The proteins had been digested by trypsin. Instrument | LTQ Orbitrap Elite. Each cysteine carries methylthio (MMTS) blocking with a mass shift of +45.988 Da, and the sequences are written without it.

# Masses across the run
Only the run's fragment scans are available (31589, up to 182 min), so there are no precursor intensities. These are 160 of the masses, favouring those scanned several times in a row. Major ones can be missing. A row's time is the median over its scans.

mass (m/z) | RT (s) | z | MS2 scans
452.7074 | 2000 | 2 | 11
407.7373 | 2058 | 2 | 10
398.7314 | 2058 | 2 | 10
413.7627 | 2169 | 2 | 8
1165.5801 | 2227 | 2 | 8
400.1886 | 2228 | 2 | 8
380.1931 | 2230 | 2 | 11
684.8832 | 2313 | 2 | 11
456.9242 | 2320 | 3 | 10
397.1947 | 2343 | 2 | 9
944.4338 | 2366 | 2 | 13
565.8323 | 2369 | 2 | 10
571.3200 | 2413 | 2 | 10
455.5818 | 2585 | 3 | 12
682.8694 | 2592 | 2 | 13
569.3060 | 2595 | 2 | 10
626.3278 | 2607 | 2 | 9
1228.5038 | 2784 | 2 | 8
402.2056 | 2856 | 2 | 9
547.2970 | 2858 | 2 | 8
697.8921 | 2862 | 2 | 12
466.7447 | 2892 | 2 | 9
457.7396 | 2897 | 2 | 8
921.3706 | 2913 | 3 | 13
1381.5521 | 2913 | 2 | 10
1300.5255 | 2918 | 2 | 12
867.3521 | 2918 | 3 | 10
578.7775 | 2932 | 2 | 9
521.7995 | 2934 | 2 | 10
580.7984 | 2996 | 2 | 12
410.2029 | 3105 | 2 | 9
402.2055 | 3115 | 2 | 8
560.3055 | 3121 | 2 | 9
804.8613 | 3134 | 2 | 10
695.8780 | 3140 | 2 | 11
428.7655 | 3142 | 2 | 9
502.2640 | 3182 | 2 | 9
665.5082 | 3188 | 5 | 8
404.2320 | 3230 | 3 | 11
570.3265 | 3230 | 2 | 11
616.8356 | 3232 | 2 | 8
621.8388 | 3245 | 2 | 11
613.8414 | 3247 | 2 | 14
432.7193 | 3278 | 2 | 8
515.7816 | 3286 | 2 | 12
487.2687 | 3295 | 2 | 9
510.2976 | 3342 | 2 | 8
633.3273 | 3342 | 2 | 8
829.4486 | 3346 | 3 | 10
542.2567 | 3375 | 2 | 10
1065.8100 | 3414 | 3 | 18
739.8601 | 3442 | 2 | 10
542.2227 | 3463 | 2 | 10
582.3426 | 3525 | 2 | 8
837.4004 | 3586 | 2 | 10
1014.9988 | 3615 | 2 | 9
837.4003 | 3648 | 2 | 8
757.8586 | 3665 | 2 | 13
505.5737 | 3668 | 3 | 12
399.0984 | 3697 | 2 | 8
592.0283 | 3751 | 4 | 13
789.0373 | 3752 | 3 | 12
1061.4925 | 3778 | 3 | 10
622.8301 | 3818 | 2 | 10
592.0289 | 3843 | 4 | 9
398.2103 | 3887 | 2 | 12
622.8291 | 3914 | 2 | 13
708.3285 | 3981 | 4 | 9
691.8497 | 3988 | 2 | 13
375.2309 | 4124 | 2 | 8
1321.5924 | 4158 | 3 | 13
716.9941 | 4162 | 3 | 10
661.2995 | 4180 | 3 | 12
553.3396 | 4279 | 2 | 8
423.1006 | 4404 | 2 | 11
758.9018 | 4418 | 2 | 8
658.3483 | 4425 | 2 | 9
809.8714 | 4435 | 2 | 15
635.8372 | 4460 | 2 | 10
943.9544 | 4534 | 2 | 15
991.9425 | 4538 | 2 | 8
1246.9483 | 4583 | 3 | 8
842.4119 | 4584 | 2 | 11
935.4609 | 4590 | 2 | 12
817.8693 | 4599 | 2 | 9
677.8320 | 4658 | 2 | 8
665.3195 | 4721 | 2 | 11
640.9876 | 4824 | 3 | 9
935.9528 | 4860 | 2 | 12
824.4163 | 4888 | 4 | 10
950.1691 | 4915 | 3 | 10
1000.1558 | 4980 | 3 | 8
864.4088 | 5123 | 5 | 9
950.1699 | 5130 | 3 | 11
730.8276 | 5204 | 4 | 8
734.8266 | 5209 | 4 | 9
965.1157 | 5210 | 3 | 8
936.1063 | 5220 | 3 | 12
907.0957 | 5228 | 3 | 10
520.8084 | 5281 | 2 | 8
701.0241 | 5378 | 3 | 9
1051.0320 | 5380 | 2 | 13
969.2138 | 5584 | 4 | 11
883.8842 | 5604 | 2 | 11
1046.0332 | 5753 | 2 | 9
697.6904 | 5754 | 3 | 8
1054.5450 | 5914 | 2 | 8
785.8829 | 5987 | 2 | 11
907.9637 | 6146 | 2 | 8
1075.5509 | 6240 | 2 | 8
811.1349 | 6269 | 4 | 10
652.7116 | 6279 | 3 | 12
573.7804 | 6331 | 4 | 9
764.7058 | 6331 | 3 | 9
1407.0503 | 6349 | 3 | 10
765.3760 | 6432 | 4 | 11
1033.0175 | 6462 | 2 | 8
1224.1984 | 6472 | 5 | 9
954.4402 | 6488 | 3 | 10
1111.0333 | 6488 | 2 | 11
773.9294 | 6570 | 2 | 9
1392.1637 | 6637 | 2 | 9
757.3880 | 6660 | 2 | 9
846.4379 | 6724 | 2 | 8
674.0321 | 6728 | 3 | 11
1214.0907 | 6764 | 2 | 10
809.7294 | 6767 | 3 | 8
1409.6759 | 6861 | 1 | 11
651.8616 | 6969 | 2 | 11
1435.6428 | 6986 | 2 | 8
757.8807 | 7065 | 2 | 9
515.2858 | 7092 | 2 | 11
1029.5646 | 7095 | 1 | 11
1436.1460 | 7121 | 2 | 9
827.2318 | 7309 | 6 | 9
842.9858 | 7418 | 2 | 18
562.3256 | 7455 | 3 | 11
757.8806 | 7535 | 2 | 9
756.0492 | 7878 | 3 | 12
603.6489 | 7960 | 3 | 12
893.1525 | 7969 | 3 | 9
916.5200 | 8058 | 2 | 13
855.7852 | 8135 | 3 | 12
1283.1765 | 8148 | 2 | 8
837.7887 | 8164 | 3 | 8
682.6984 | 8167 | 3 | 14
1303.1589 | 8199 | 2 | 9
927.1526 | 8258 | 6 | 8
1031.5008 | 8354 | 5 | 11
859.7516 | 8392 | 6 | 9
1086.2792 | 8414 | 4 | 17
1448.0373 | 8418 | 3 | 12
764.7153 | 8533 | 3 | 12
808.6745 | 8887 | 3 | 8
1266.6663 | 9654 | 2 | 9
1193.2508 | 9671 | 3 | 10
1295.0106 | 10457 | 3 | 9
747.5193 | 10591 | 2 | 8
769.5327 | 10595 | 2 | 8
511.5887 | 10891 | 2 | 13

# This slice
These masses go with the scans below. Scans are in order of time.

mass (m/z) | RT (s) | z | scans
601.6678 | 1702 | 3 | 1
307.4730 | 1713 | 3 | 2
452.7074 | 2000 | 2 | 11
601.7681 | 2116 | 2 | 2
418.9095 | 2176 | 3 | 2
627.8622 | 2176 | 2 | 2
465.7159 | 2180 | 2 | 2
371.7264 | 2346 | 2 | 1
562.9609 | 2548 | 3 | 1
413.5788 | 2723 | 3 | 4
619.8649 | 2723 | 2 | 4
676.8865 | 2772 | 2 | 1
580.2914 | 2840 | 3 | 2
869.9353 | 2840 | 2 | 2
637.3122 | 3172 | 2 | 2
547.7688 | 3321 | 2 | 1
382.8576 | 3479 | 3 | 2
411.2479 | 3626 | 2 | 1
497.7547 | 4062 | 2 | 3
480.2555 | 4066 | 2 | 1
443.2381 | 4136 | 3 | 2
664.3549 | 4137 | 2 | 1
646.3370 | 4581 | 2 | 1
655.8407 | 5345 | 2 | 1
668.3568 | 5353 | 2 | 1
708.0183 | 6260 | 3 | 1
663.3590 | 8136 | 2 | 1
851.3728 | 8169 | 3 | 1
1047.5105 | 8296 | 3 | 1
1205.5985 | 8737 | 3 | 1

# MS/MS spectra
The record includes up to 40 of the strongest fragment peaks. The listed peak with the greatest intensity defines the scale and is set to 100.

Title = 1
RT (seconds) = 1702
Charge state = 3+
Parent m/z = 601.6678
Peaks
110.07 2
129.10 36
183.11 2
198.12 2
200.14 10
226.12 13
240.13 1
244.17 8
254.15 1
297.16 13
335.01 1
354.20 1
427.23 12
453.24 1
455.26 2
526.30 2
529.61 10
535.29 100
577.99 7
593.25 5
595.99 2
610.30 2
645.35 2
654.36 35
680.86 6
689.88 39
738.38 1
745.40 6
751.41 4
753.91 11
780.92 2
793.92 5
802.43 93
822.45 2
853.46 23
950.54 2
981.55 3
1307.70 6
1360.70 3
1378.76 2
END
Leading candidate: AKPQAPTQKPQQQQPK
Match probability: 0.90
Peak annotations: 129.10 y1-18, 183.11 b2-17, 198.12 int. PQ-28, 200.14 b2, 226.12 int. PQ, 240.13 b5-17^2+, 244.17 y2, 297.16 int. PQA, 427.23 y7^2+, 455.26 int. PTQK, 535.29 y14^3+, 577.99 y15^3+, 595.99 p-17^3+, 645.35 y11-18^2+, 654.36 y11^2+, 689.88 y12^2+, 745.40 y13-17^2+, 753.91 y13^2+, 793.92 y14-17^2+, 802.43 y14^2+, 822.45 b8, 853.46 y7, 950.54 b9, 981.55 y8, 1307.70 y11, 1378.76 y12

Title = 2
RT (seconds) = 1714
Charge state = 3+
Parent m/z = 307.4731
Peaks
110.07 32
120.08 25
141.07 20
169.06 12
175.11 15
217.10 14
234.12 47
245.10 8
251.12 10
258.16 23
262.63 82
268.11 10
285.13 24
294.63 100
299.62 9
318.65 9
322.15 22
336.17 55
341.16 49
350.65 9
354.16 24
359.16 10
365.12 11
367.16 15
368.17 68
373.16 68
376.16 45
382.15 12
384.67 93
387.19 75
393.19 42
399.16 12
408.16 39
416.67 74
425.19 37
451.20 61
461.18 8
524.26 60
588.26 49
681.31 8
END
Leading candidate: ANFHEM(ox)R
Match probability: 0.99
Peak annotations: 110.07 immonium H, 120.08 immonium F, 169.06 b2-17, 217.10 y3-18^2+, 258.16 y2-64, 262.63 y4-64^2+, 294.63 y4^2+, 322.15 y2, 336.17 y5-64^2+, 359.16 y5-18^2+, 368.17 y5^2+, 393.19 y6-64^2+, 416.67 y6-17^2+, 425.19 y6^2+, 451.20 y3, 524.26 y4-64, 588.26 y4

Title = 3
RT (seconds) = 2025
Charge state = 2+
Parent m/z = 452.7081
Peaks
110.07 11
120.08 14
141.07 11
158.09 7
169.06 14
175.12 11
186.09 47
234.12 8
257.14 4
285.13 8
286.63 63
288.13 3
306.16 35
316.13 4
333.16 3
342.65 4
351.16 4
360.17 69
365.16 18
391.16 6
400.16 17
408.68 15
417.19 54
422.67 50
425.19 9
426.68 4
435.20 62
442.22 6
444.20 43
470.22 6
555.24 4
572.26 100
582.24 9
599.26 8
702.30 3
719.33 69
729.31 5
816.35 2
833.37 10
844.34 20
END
Against scan 2, this peptide measures about 16.00 Da lighter. Shifted by that mass, divided by the ion's charge: that scan's y2 to 306.16, y3 to 435.20, y4 to 572.26, y4^2+ to 286.63, y5^2+ to 360.17.
Leading candidate: ANFHEMR
Match probability: 0.99
Peak annotations: 110.07 immonium H, 120.08 immonium F, 158.09 a2, 169.06 b2-17, 175.12 y1, 186.09 b2, 257.14 int. FH-28, 285.13 int. FH, 286.63 y4^2+, 306.16 y2, 316.13 b3-17, 333.16 b3, 351.16 y5-18^2+, 360.17 y5^2+, 408.68 y6-17^2+, 417.19 y6^2+, 435.20 y3, 442.22 a4, 444.20 p-17^2+, 470.22 b4, 555.24 y4-17, 572.26 y4, 599.26 b5, 702.30 y5-17, 719.33 y5, 816.35 y6-17, 833.37 y6

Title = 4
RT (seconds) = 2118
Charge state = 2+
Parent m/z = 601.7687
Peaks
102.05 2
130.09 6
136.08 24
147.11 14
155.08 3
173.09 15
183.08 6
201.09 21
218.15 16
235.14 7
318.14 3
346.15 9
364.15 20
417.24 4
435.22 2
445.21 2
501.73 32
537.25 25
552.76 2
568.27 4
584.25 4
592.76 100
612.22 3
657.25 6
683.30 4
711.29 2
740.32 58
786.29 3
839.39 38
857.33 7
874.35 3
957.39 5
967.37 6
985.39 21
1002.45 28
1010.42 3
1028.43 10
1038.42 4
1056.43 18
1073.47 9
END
Leading candidate: EAYVGDEAQAK and a sodium ion in place of a proton (+21.982 Da), position not fixed by the fragments
Match probability: 0.90
Peak annotations: 102.05 a1, 130.09 y1-17, 136.08 immonium Y, 147.11 y1, 173.09 a2, 183.08 b2-18, 201.09 b2, 218.15 y2, 364.15 b3, 445.21 b4-18, 501.73 y9^2+, 537.25 y10^2+, 592.76 p-18^2+, 657.25 b6, 683.30 y6, 740.32 y7, 786.29 b7, 839.39 y8, 857.33 b8, 957.39 a9, 967.37 b9-18, 985.39 b9, 1002.45 y9, 1028.43 a10, 1038.42 b10-18, 1056.43 b10

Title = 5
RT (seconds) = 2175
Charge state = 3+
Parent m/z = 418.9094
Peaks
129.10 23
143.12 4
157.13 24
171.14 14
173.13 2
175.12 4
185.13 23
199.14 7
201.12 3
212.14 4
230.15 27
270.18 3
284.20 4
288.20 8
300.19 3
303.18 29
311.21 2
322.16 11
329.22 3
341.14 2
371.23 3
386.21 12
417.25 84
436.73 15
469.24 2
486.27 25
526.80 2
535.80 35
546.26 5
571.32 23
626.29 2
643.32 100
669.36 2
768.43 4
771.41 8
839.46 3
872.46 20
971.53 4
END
Leading candidate: LAVVTKPGADQR
Match probability: 0.99
Peak annotations: 157.13 a2, 175.12 y1, 185.13 b2, 201.12 int. VT, 212.14 int. TK-18, 230.15 int. TK, 270.18 int. AVV, 284.20 b3, 300.19 int. VVT, 303.18 y2, 311.21 int. VTK-18, 322.16 y6^2+, 329.22 int. VTK, 341.14 int. PGAD, 371.23 int. AVVT, 386.21 y7^2+, 436.73 y8^2+, 486.27 y9^2+, 526.80 y10-18^2+, 535.80 y10^2+, 546.26 y5, 571.32 y11^2+, 626.29 y6-17, 643.32 y6, 771.41 y7, 872.46 y8, 971.53 y9

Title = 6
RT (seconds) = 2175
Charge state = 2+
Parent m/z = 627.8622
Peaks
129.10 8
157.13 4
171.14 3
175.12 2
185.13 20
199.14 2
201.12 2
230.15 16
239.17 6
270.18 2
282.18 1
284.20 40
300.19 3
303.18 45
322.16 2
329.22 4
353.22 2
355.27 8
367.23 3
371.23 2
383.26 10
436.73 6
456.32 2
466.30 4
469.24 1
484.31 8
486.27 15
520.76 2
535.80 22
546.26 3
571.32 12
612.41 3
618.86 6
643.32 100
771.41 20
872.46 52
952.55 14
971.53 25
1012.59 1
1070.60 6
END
The same neutral mass as scan 5, at another charge and at about the same time. The peaks in common include scan 5's y6^2+, y7, y8, y8^2+, y9, y9^2+, y10^2+ and y11^2+.
Leading candidate: LAVVTKPGADQR
Match probability: 0.99
Peak annotations: 157.13 a2, 175.12 y1, 185.13 b2, 199.14 int. VV, 201.12 int. VT, 230.15 int. TK, 270.18 int. AVV, 282.18 int. VVT-18, 284.20 b3, 300.19 int. VVT, 303.18 y2, 322.16 y6^2+, 329.22 int. VTK, 355.27 a4, 371.23 int. AVVT, 383.26 b4, 436.73 y8^2+, 456.32 a5, 466.30 b5-18, 484.31 b5, 486.27 y9^2+, 535.80 y10^2+, 546.26 y5, 571.32 y11^2+, 612.41 b6, 618.86 p-18^2+, 643.32 y6, 771.41 y7, 872.46 y8, 952.55 b10, 971.53 y9, 1070.60 y10

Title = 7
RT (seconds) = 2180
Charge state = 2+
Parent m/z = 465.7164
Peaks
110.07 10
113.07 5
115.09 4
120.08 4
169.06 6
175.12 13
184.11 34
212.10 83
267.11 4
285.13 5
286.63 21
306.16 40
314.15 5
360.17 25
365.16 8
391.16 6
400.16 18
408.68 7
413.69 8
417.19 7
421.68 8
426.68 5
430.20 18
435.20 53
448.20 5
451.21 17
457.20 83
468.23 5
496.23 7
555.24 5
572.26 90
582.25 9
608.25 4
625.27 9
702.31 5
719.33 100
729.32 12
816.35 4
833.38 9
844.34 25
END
Relative to scan 3, this peptide measures about 26.02 Da heavier. The peaks in common include that scan's y2, y3, y4, y4^2+, y5, y5^2+, y6 and y6^2+. Moved by the same mass: scan 3's b2 to 212.10, b4 to 496.23, b5 to 625.27.
Leading candidate: (+26)-ANFHEMR
Match probability: 0.90
Peak annotations: 110.07 immonium H, 120.08 immonium F, 175.12 y1, 184.11 a2, 212.10 b2, 267.11 int. HE, 285.13 int. FH, 286.63 y4^2+, 306.16 y2, 360.17 y5^2+, 408.68 y6-17^2+, 417.19 y6^2+, 435.20 y3, 457.20 p-17^2+, 468.23 a4, 496.23 b4, 555.24 y4-17, 572.26 y4, 608.25 b5-17, 625.27 b5, 702.31 y5-17, 719.33 y5, 816.35 y6-17, 833.38 y6

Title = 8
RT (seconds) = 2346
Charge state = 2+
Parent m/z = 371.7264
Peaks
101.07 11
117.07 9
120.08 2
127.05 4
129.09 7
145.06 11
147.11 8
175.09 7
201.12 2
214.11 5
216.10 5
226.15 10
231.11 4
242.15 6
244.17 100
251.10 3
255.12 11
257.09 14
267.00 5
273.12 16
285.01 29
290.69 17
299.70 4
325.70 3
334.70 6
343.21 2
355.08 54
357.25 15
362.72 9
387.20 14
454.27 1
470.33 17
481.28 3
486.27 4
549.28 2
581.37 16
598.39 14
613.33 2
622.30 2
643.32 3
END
Leading candidate: GSQLIPK
Match probability: 0.99
Peak annotations: 101.07 immonium Q, 117.07 a2, 127.05 b2-18, 145.06 b2, 147.11 y1, 216.10 int. SQ, 226.15 y2-18, 242.15 int. QL, 244.17 y2, 273.12 b3, 299.70 y5^2+, 334.70 y6-17^2+, 343.21 y6^2+, 357.25 y3, 362.72 p-18^2+, 470.33 y4, 481.28 b5-18, 581.37 y5-17, 598.39 y5

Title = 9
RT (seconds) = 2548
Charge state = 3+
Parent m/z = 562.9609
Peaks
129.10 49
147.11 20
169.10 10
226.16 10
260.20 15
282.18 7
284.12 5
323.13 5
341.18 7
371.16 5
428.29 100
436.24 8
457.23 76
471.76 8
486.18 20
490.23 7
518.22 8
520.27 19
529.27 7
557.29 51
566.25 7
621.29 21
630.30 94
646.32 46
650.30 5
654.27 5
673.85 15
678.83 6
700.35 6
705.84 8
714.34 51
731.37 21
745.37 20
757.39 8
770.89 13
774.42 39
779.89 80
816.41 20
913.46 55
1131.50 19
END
Leading candidate: KPDTGFKPADSDPAIK
Match probability: 0.99
Peak annotations: 129.10 y1-18, 147.11 y1, 169.10 int. PA, 226.16 b2, 260.20 y2, 282.18 int. PAI, 284.12 int. PAD, 341.18 b3, 371.16 int. PDTG, 428.29 y4, 436.24 b8^2+, 457.23 y9^2+, 471.76 b9^2+, 486.18 int. PADSD, 518.22 int. PDTGF, 520.27 b10-18^2+, 529.27 b10^2+, 557.29 p-17^3+, 621.29 b12-18^2+, 630.30 b12^2+, 646.32 b6, 673.85 y13^2+, 678.83 b13^2+, 705.84 b14-17^2+, 714.34 b14^2+, 731.37 y14^2+, 745.37 y7, 757.39 b7-17, 770.89 b15^2+, 774.42 b7, 779.89 y15^2+, 816.41 y8, 913.46 y9

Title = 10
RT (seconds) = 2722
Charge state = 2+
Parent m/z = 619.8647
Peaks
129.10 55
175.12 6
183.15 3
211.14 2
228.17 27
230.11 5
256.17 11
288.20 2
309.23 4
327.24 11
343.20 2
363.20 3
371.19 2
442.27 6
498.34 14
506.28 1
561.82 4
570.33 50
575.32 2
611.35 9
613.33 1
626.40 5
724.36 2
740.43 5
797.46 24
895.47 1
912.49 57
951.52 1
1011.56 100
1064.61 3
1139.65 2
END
Leading candidate: VKVDGNQPLIR
Match probability: 0.99
Peak annotations: 175.12 y1, 211.14 b2-17, 228.17 b2, 288.20 y2, 309.23 b3-18, 327.24 b3, 343.20 int. KVD, 371.19 b7^2+, 442.27 b4, 498.34 y4, 506.28 y9^2+, 561.82 y10-17^2+, 570.33 y10^2+, 611.35 p-17^2+, 613.33 b6, 626.40 y5, 724.36 b7-17, 797.46 y7, 895.47 y8-17, 912.49 y8, 951.52 b9, 1011.56 y9, 1064.61 b10, 1139.65 y10

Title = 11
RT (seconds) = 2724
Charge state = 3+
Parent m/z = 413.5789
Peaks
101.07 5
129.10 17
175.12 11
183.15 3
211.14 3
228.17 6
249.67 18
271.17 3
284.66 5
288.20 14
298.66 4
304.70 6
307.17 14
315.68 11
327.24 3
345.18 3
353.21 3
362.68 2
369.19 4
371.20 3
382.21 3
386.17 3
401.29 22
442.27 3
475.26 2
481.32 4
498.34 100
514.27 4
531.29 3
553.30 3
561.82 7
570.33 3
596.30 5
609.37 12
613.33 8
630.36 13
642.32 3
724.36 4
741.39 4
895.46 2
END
Same neutral mass as scan 10, at another charge and at about the same time. Recurring here: that scan's b3, b4, b6, b7^2+, y1, y2, y4 and y10^2+.
Leading candidate: VKVDGNQPLIR
Match probability: 0.99
Peak annotations: 101.07 immonium Q, 175.12 y1, 211.14 b2-17, 228.17 b2, 249.67 y4^2+, 288.20 y2, 298.66 b6-17^2+, 307.17 b6^2+, 327.24 b3, 362.68 b7-17^2+, 371.20 b7^2+, 386.17 int. VDGN, 401.29 y3, 442.27 b4, 481.32 y4-17, 498.34 y4, 561.82 y10-17^2+, 570.33 y10^2+, 596.30 b6-17, 609.37 y5-17, 613.33 b6, 724.36 b7-17, 741.39 b7, 895.46 y8-17

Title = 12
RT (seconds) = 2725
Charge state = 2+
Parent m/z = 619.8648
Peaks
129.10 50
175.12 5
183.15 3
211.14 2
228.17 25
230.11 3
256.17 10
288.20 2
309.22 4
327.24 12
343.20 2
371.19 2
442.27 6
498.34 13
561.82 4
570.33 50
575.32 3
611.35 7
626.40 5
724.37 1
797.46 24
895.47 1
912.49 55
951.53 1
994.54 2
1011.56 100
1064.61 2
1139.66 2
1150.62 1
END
Same neutral mass as scan 11, at another charge and at about the same time. Recurring here: that scan's b2, b3, b4, b7^2+, y1, y2, y4 and y10^2+.
Leading candidate: VKVDGNQPLIR
Match probability: 0.99
Peak annotations: 175.12 y1, 211.14 b2-17, 228.17 b2, 288.20 y2, 309.22 b3-18, 327.24 b3, 343.20 int. KVD, 371.19 b7^2+, 442.27 b4, 498.34 y4, 561.82 y10-17^2+, 570.33 y10^2+, 611.35 p-17^2+, 626.40 y5, 724.37 b7-17, 797.46 y7, 895.47 y8-17, 912.49 y8, 951.53 b9, 994.54 y9-17, 1011.56 y9, 1064.61 b10, 1139.66 y10

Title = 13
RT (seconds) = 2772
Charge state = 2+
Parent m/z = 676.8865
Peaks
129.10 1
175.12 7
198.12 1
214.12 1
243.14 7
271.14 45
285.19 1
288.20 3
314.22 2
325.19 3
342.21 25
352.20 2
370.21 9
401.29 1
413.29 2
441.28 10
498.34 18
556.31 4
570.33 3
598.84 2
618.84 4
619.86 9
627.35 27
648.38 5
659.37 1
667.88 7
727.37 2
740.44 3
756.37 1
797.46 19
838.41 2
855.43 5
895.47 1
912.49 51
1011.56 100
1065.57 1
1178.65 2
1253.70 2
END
Leading candidate: VK(gg)VDGNQPLIR
Match probability: 0.25
Peak annotations: 175.12 y1, 288.20 y2, 314.22 a2, 325.19 b2-17, 342.21 b2, 401.29 y3, 413.29 a3, 441.28 b3, 498.34 y4, 556.31 b4, 618.84 y10-17^2+, 627.35 y10^2+, 667.88 p-18^2+, 727.37 b6, 740.44 y6, 797.46 y7, 838.41 b7-17, 855.43 b7, 895.47 y8-17, 912.49 y8, 1011.56 y9, 1065.57 b9, 1178.65 b10, 1253.70 y10

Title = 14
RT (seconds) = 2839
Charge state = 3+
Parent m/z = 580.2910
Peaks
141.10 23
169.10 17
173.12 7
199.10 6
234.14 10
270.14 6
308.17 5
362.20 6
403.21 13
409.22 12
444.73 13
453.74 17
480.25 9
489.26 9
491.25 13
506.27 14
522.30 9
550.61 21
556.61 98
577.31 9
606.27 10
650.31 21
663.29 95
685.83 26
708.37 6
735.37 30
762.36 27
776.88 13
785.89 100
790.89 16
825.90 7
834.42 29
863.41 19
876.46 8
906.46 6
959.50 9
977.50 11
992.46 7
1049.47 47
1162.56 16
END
Leading candidate: APTVAHIGETVGDEQSK
Match probability: 0.99
Peak annotations: 141.10 a2, 169.10 b2, 234.14 y2, 270.14 b3, 308.17 int. VAH, 362.20 y3, 409.22 int. TVAH, 480.25 b10-18^2+, 489.26 b10^2+, 491.25 y4, 506.27 int. PTVAH, 556.61 y16^3+, 577.31 b6, 606.27 y5, 650.31 y12^2+, 663.29 y6, 685.83 y13^2+, 735.37 y14^2+, 762.36 y7, 776.88 y15-18^2+, 785.89 y15^2+, 825.90 y16-17^2+, 834.42 y16^2+, 863.41 y8, 876.46 b9, 959.50 b10-18, 977.50 b10, 992.46 y9, 1049.47 y10, 1162.56 y11

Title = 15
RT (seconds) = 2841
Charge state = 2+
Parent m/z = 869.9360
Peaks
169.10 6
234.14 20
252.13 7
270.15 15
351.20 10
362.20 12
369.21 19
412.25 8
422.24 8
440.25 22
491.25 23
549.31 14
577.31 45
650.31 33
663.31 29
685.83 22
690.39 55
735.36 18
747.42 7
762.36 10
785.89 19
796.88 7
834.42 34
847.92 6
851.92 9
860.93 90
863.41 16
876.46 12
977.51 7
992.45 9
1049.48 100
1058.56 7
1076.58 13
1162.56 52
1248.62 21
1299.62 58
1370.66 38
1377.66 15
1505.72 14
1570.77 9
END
The same neutral mass as scan 14, in a different charge state and at about the same time. The peaks in common include that scan's y9, y10, y11, y12^2+, y13^2+, y14^2+, y15^2+ and y16^2+.
Leading candidate: APTVAHIGETVGDEQSK
Match probability: 0.99
Peak annotations: 169.10 b2, 234.14 y2, 252.13 b3-18, 270.15 b3, 351.20 b4-18, 362.20 y3, 369.21 b4, 412.25 a5, 422.24 b5-18, 440.25 b5, 491.25 y4, 549.31 a6, 577.31 b6, 650.31 y12^2+, 685.83 y13^2+, 690.39 b7, 735.36 y14^2+, 747.42 b8, 762.36 y7, 785.89 y15^2+, 796.88 b16^2+, 834.42 y16^2+, 860.93 p-18^2+, 863.41 y8, 876.46 b9, 977.51 b10, 992.45 y9, 1049.48 y10, 1058.56 b11-18, 1076.58 b11, 1162.56 y11, 1248.62 b13, 1299.62 y12, 1370.66 y13, 1377.66 b14, 1505.72 b15, 1570.77 y15

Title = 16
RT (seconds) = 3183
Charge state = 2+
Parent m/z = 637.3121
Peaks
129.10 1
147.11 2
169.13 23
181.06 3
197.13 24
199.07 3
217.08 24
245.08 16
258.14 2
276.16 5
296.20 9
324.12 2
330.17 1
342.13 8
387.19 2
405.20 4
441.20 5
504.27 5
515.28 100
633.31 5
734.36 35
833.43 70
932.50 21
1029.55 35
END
Leading candidate: DEPVVTEVEEK
Match probability: 0.99
Peak annotations: 129.10 y1-18, 147.11 y1, 169.13 int. PV-28, 197.13 int. PV, 217.08 a2, 245.08 b2, 258.14 y2-18, 276.16 y2, 296.20 int. PVV, 324.12 b3-18, 330.17 int. VTE, 342.13 b3, 387.19 y3-18, 405.20 y3, 441.20 b4, 504.27 y4, 515.28 y9^2+, 633.31 y5, 734.36 y6, 833.43 y7, 932.50 y8, 1029.55 y9

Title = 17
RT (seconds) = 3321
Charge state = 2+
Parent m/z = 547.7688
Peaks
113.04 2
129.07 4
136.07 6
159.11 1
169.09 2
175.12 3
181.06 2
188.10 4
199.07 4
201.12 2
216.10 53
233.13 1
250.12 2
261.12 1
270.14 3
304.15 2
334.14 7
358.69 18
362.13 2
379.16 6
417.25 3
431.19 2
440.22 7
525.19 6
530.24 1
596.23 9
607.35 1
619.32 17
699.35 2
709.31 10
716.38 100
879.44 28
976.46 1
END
Leading candidate: TNYPAMLER
Match probability: 0.99
Peak annotations: 136.07 immonium Y, 175.12 y1, 188.10 a2, 199.07 b2-17, 216.10 b2, 261.12 int. YP, 358.69 y6^2+, 362.13 b3-17, 379.16 b3, 417.25 y3, 440.22 y7^2+, 619.32 y5, 699.35 y6-17, 716.38 y6, 879.44 y7, 976.46 y8-17

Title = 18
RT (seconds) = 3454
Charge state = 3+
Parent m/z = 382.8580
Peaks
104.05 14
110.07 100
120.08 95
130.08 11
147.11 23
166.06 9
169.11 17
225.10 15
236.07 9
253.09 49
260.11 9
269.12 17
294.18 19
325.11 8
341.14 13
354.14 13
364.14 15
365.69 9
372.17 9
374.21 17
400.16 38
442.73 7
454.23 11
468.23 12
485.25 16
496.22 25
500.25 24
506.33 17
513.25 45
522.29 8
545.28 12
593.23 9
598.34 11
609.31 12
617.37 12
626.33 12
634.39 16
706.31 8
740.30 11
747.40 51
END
Leading candidate: FDHPQDIFK
Match probability: 0.99
Peak annotations: 110.07 immonium H, 120.08 immonium F, 147.11 y1, 225.10 int. DH-28, 253.09 int. DH, 294.18 y2, 341.14 int. PQD, 365.69 y6-17^2+, 372.17 a3, 374.21 y6^2+, 400.16 b3, 442.73 y7^2+, 454.23 int. PQDI, 500.25 y8^2+, 522.29 y4, 740.30 b6, 747.40 y6

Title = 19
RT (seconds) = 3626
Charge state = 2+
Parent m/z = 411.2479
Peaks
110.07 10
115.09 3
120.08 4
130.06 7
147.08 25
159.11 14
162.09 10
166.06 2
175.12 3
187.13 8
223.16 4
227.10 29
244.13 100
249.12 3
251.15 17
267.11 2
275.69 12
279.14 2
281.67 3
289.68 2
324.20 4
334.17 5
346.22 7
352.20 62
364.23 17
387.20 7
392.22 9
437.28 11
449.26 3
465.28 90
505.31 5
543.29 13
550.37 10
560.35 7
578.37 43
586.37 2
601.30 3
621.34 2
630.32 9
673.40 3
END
Leading candidate: TIHLIPQ
Match probability: 0.60
Peak annotations: 110.07 immonium H, 223.16 int. IH-28, 227.10 y2-17, 244.13 y2, 251.15 int. IH, 324.20 a3, 352.20 b3, 364.23 int. IHL, 465.28 b4, 560.35 b5-18, 578.37 b5

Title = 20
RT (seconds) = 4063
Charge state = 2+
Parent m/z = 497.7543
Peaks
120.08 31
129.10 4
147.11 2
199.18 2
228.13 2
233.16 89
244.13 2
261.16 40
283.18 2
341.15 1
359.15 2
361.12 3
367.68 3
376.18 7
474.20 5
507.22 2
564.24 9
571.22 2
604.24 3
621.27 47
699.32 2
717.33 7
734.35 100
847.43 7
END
Leading candidate: FILGGMDNK
Match probability: 0.99
Peak annotations: 120.08 immonium F, 129.10 y1-18, 147.11 y1, 228.13 int. LGG, 233.16 a2, 244.13 y2-17, 261.16 b2, 359.15 y3-17, 361.12 int. MDN, 367.68 y7^2+, 376.18 y3, 507.22 y4, 564.24 y5, 604.24 y6-17, 621.27 y6, 717.33 y7-17, 734.35 b7, 847.43 y8

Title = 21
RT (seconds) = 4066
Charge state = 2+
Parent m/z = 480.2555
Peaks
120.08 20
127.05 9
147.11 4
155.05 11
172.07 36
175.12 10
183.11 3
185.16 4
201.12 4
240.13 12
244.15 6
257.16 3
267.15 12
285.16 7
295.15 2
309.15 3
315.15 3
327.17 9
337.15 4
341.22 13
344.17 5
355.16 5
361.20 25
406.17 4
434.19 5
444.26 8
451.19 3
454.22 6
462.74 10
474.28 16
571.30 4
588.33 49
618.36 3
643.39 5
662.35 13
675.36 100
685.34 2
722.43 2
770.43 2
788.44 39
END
Leading candidate: GNLSNIWR
Match probability: 0.99
Peak annotations: 172.07 b2, 175.12 y1, 183.11 int. LS-18, 201.12 int. LS, 257.16 a3, 267.15 b3-18, 285.16 b3, 344.17 y2-17, 355.16 b4-17, 361.20 y2, 474.28 y3, 571.30 y4-17, 588.33 y4, 675.36 y5, 770.43 y6-18, 788.44 y6

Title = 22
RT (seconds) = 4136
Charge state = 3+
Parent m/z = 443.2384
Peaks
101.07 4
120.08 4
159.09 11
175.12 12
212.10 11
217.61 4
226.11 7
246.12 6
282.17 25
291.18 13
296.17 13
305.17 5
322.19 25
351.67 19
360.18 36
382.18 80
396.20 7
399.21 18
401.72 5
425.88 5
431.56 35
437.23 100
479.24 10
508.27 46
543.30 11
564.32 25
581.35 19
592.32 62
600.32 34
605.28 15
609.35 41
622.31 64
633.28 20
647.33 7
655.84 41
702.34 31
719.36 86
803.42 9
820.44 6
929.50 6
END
Leading candidate: QNRPLPNWFR
Match probability: 0.99
Peak annotations: 101.07 a1, 120.08 immonium F, 159.09 immonium W, 175.12 y1, 212.10 int. PN, 246.12 y3-17^2+, 296.17 b5-18^2+, 305.17 b5^2+, 322.19 y2, 351.67 y5-17^2+, 360.18 y5^2+, 382.18 b3-17, 399.21 b3, 401.72 b7-18^2+, 437.23 p-18^3+, 479.24 b4-17, 508.27 y3, 543.30 y8^2+, 581.35 a5, 592.32 b5-17, 600.32 y9^2+, 605.28 y4-17, 609.35 b5, 622.31 y4, 702.34 y5-17, 719.36 y5, 803.42 b7-17, 820.44 b7, 929.50 y7

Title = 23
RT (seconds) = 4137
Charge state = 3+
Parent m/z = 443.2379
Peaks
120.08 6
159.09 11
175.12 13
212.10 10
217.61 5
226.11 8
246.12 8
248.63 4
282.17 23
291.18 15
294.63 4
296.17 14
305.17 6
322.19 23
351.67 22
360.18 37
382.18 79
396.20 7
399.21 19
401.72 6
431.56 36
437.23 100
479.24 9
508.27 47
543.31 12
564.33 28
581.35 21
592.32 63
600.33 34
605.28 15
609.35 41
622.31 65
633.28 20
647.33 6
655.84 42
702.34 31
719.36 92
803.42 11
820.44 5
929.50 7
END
The same precursor as scan 22 and at about the same time. Recurring here: scan 22's y2, y3, y4, y5, y5^2+, y7, y8^2+ and y9^2+.
Leading candidate: QNRPLPNWFR
Match probability: 0.99
Peak annotations: 120.08 immonium F, 159.09 immonium W, 175.12 y1, 212.10 int. PN, 246.12 y3-17^2+, 248.63 b4^2+, 296.17 b5-18^2+, 305.17 b5^2+, 322.19 y2, 351.67 y5-17^2+, 360.18 y5^2+, 382.18 b3-17, 399.21 b3, 401.72 b7-18^2+, 437.23 p-18^3+, 479.24 b4-17, 508.27 y3, 543.31 y8^2+, 581.35 a5, 592.32 b5-17, 600.33 y9^2+, 605.28 y4-17, 609.35 b5, 622.31 y4, 702.34 y5-17, 719.36 y5, 803.42 b7-17, 820.44 b7, 929.50 y7

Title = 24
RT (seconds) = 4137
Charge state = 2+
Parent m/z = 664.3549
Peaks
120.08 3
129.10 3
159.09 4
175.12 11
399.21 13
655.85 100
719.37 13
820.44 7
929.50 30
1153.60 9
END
The same neutral mass as scan 22, in a different charge state and at about the same time. The peaks in common include scan 22's b3, b7, y1, y5 and y7.
Leading candidate: QNRPLPNWFR
Match probability: 0.90
Peak annotations: 120.08 immonium F, 159.09 immonium W, 175.12 y1, 399.21 b3, 655.85 p-17^2+, 719.37 y5, 820.44 b7, 929.50 y7, 1153.60 b9

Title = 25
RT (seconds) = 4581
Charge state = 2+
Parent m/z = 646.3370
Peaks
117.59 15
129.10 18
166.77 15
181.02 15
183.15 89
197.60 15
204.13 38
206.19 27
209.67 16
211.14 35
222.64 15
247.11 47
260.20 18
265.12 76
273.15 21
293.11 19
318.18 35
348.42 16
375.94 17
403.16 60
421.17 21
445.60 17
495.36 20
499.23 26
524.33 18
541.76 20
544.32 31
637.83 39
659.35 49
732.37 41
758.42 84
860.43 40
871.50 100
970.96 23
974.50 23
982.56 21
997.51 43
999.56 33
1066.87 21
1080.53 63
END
Leading candidate: EYQIVDHFLK
Match probability: 0.99
Peak annotations: 129.10 y1-18, 260.20 y2, 265.12 a2, 293.11 b2, 403.16 b3-18, 421.17 b3, 499.23 int. VDHF, 544.32 y4, 637.83 p-17^2+, 659.35 y5, 758.42 y6, 871.50 y7, 999.56 y8

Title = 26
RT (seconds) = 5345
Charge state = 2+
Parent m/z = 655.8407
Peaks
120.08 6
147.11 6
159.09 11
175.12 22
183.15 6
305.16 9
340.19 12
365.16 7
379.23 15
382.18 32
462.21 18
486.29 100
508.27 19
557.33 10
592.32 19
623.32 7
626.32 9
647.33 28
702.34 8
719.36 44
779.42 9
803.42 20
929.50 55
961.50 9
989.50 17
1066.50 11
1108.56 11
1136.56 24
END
Against scan 23, this peptide measures about 17.03 Da lighter. Recurring here: that scan's y1, y5 and y7. Moved by the same mass: scan 23's b3 to 382.18, b5 to 592.32, b7 to 803.42.
Leading candidate: (pyro)-QNRPLPNWFR
Match probability: 0.99
Peak annotations: 120.08 immonium F, 159.09 immonium W, 175.12 y1, 305.16 y2-17, 365.16 b3-17, 382.18 b3, 462.21 b4-17, 592.32 b5, 647.33 p-17^2+, 702.34 y5-17, 719.36 y5, 803.42 b7, 929.50 y7, 961.50 a8, 989.50 b8, 1108.56 a9, 1136.56 b9

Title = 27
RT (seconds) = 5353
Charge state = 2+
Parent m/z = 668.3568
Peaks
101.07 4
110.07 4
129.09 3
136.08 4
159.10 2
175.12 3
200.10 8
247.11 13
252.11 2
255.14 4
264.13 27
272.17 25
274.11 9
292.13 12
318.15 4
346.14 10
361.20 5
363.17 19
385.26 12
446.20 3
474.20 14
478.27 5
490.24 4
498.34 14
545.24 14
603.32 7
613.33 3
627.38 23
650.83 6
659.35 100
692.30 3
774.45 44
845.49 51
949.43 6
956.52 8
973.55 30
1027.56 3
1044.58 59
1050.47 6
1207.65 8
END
Leading candidate: QYAQAFEIIPR
Match probability: 0.99
Peak annotations: 101.07 a1, 136.08 immonium Y, 175.12 y1, 200.10 int. AQ, 255.14 y2-17, 264.13 a2, 272.17 y2, 292.13 b2, 346.14 b3-17, 363.17 b3, 385.26 y3, 474.20 b4-17, 478.27 y8-18^2+, 498.34 y4, 545.24 b5-17, 627.38 y5, 659.35 p-18^2+, 692.30 b6-17, 774.45 y6, 845.49 y7, 956.52 y8-17, 973.55 y8, 1027.56 y9-17, 1044.58 y9, 1207.65 y10

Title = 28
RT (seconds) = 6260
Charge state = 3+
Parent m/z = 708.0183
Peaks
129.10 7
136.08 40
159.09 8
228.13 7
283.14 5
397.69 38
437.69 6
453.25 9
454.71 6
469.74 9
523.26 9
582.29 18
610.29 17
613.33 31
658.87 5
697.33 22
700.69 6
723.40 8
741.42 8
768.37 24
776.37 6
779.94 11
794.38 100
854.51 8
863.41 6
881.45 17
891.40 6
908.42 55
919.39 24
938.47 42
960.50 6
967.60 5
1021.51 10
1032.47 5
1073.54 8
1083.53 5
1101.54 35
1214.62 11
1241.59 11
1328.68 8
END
Leading candidate: PGQGLEWIGYINPYNDGTK
Match probability: 0.90
Peak annotations: 136.08 immonium Y, 159.09 immonium W, 228.13 int. IN, 283.14 b3, 397.69 y7^2+, 453.25 b5, 454.71 y8^2+, 582.29 b6, 697.33 y6, 768.37 b7, 776.37 y7-18, 794.38 y7, 881.45 b8, 891.40 y8-17, 908.42 y8, 938.47 b9, 1021.51 y9, 1073.54 a10, 1083.53 b10-18, 1101.54 b10, 1214.62 b11, 1241.59 y11, 1328.68 b12

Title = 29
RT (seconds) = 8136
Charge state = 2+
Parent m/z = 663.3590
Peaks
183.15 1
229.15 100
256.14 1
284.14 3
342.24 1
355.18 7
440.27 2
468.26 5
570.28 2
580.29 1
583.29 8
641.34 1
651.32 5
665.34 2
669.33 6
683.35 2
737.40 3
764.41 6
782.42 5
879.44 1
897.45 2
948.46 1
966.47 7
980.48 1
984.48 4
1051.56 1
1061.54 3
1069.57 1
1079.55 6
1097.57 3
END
Leading candidate: VGGTPWAIDSLPL
Match probability: 0.90
Peak annotations: 229.15 y2, 256.14 int. PW-28, 284.14 int. PW, 342.24 y3, 355.18 int. PWA, 468.26 int. PWAI, 580.29 b6-18, 583.29 int. PWAID, 641.34 a7, 651.32 b7-18, 669.33 b7, 764.41 b8-18, 782.42 b8, 879.44 b9-18, 897.45 b9, 966.47 b10-18, 984.48 b10, 1069.57 a11, 1079.55 b11-18, 1097.57 b11

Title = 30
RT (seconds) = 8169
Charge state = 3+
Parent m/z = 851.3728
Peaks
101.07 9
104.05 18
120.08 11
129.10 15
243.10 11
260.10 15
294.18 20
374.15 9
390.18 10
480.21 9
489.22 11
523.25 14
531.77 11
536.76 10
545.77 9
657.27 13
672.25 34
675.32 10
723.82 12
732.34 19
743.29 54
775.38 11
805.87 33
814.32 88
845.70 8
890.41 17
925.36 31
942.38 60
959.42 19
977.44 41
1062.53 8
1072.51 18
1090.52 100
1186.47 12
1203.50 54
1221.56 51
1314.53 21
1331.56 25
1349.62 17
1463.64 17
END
Leading candidate: KTGQQTMDSLMQNFQAACNDFK
Match probability: 0.99
Peak annotations: 104.05 immonium M, 120.08 immonium F, 294.18 y2, 390.18 int. QNF, 480.21 b9-18^2+, 489.22 b9^2+, 523.25 y4, 536.76 b10-18^2+, 545.77 b10^2+, 657.27 y11-18^2+, 672.25 y5, 675.32 b12^2+, 723.82 b13-17^2+, 732.34 b13^2+, 743.29 y6, 775.38 b7, 805.87 b14^2+, 814.32 y7, 845.70 p-17^3+, 890.41 b8, 925.36 y8-17, 942.38 y8, 959.42 b9-18, 977.44 b9, 1062.53 a10, 1072.51 b10-18, 1090.52 b10, 1186.47 y10-17, 1203.50 y10, 1221.56 b11, 1314.53 y11-17, 1331.56 y11, 1349.62 b12

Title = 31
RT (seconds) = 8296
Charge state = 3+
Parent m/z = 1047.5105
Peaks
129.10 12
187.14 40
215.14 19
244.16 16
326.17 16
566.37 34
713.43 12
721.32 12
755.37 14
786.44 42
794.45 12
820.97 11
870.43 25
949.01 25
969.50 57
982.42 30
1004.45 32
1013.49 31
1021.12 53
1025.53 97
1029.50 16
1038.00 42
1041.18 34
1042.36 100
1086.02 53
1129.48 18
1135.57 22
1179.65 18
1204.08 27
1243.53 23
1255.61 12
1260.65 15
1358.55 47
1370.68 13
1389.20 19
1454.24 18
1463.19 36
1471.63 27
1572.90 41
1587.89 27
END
Leading candidate: TIFEELHVPIKFDVLDNFNFENDESK via the M+1 peak
Match probability: 0.90
Peak annotations: 129.10 y1-18, 187.14 a2, 215.14 b2, 870.43 b7, 949.01 b16^2+, 969.50 b8, 982.42 y8, 1013.49 y25^3+, 1041.18 p-18^3+, 1086.02 y18^2+, 1129.48 y9, 1135.57 y19^2+, 1179.65 b10, 1204.08 y20^2+, 1243.53 y10, 1358.55 y11, 1389.20 b23^2+, 1463.19 y24^2+, 1471.63 y12

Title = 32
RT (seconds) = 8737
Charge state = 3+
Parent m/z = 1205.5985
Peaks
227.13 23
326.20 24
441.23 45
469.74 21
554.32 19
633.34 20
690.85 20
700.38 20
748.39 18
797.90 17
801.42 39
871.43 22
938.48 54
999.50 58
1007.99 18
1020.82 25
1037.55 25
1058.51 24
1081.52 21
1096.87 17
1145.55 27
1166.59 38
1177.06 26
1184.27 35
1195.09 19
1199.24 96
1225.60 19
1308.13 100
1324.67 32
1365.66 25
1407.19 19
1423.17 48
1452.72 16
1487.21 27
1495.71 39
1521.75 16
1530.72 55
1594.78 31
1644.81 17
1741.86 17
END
Leading candidate: M(ox)FQTRPHLPSYATSQSAYRTQFHNKAGSETR via the M+1 peak
Match probability: 0.35
Competing matches: MFQTRPH(ox)LPSYATSQSAYRTQFHNKAGSETR via the M+1 peak [0.10]; MFQTRP(ox)HLPSYATSQSAYRTQFHNKAGSETR via the M+1 peak [0.05]; MFQTRPHLP(ox)SYATSQSAYRTQFHNKAGSETR via the M+1 peak [0.05]
Same sequence; the site is what is uncertain.
Peak annotations under the best match: 748.39 y7, 999.50 y9, 1199.24 p-18^3+, 1225.60 b21-18^2+, 1308.13 b22^2+

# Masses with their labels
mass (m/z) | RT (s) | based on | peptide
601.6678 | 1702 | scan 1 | AKPQAPTQKPQQQQPK
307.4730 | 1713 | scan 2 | ANFHEM(ox)R
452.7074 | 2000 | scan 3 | ANFHEMR
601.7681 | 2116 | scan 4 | EAYVGDEAQAK plus a sodium ion in place of a proton (+21.982 Da), site not determined
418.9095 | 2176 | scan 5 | LAVVTKPGADQR
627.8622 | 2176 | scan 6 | LAVVTKPGADQR
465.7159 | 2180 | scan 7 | (+26)-ANFHEMR
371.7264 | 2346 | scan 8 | GSQLIPK
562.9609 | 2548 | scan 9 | KPDTGFKPADSDPAIK
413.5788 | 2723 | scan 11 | VKVDGNQPLIR
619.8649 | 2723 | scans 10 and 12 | VKVDGNQPLIR
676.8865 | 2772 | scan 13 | VK(gg)VDGNQPLIR (only a guess)
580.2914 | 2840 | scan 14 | APTVAHIGETVGDEQSK
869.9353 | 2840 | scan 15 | APTVAHIGETVGDEQSK
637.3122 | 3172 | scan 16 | DEPVVTEVEEK
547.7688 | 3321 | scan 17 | TNYPAMLER
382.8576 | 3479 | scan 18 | FDHPQDIFK
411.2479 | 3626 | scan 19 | TIHLIPQ (uncertain)
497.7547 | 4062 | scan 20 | FILGGMDNK
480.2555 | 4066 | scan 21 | GNLSNIWR
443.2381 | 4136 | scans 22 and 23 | QNRPLPNWFR
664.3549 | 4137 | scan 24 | QNRPLPNWFR
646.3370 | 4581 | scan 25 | EYQIVDHFLK
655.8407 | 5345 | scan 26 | (pyro)-QNRPLPNWFR
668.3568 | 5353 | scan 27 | QYAQAFEIIPR
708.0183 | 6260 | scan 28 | PGQGLEWIGYINPYNDGTK
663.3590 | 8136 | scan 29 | VGGTPWAIDSLPL
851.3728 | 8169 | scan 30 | KTGQQTMDSLMQNFQAACNDFK
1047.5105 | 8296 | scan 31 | TIFEELHVPIKFDVLDNFNFENDESK via the M+1 peak
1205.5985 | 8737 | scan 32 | M(ox)FQTRPHLPSYATSQSAYRTQFHNKAGSETR via the M+1 peak (only a guess)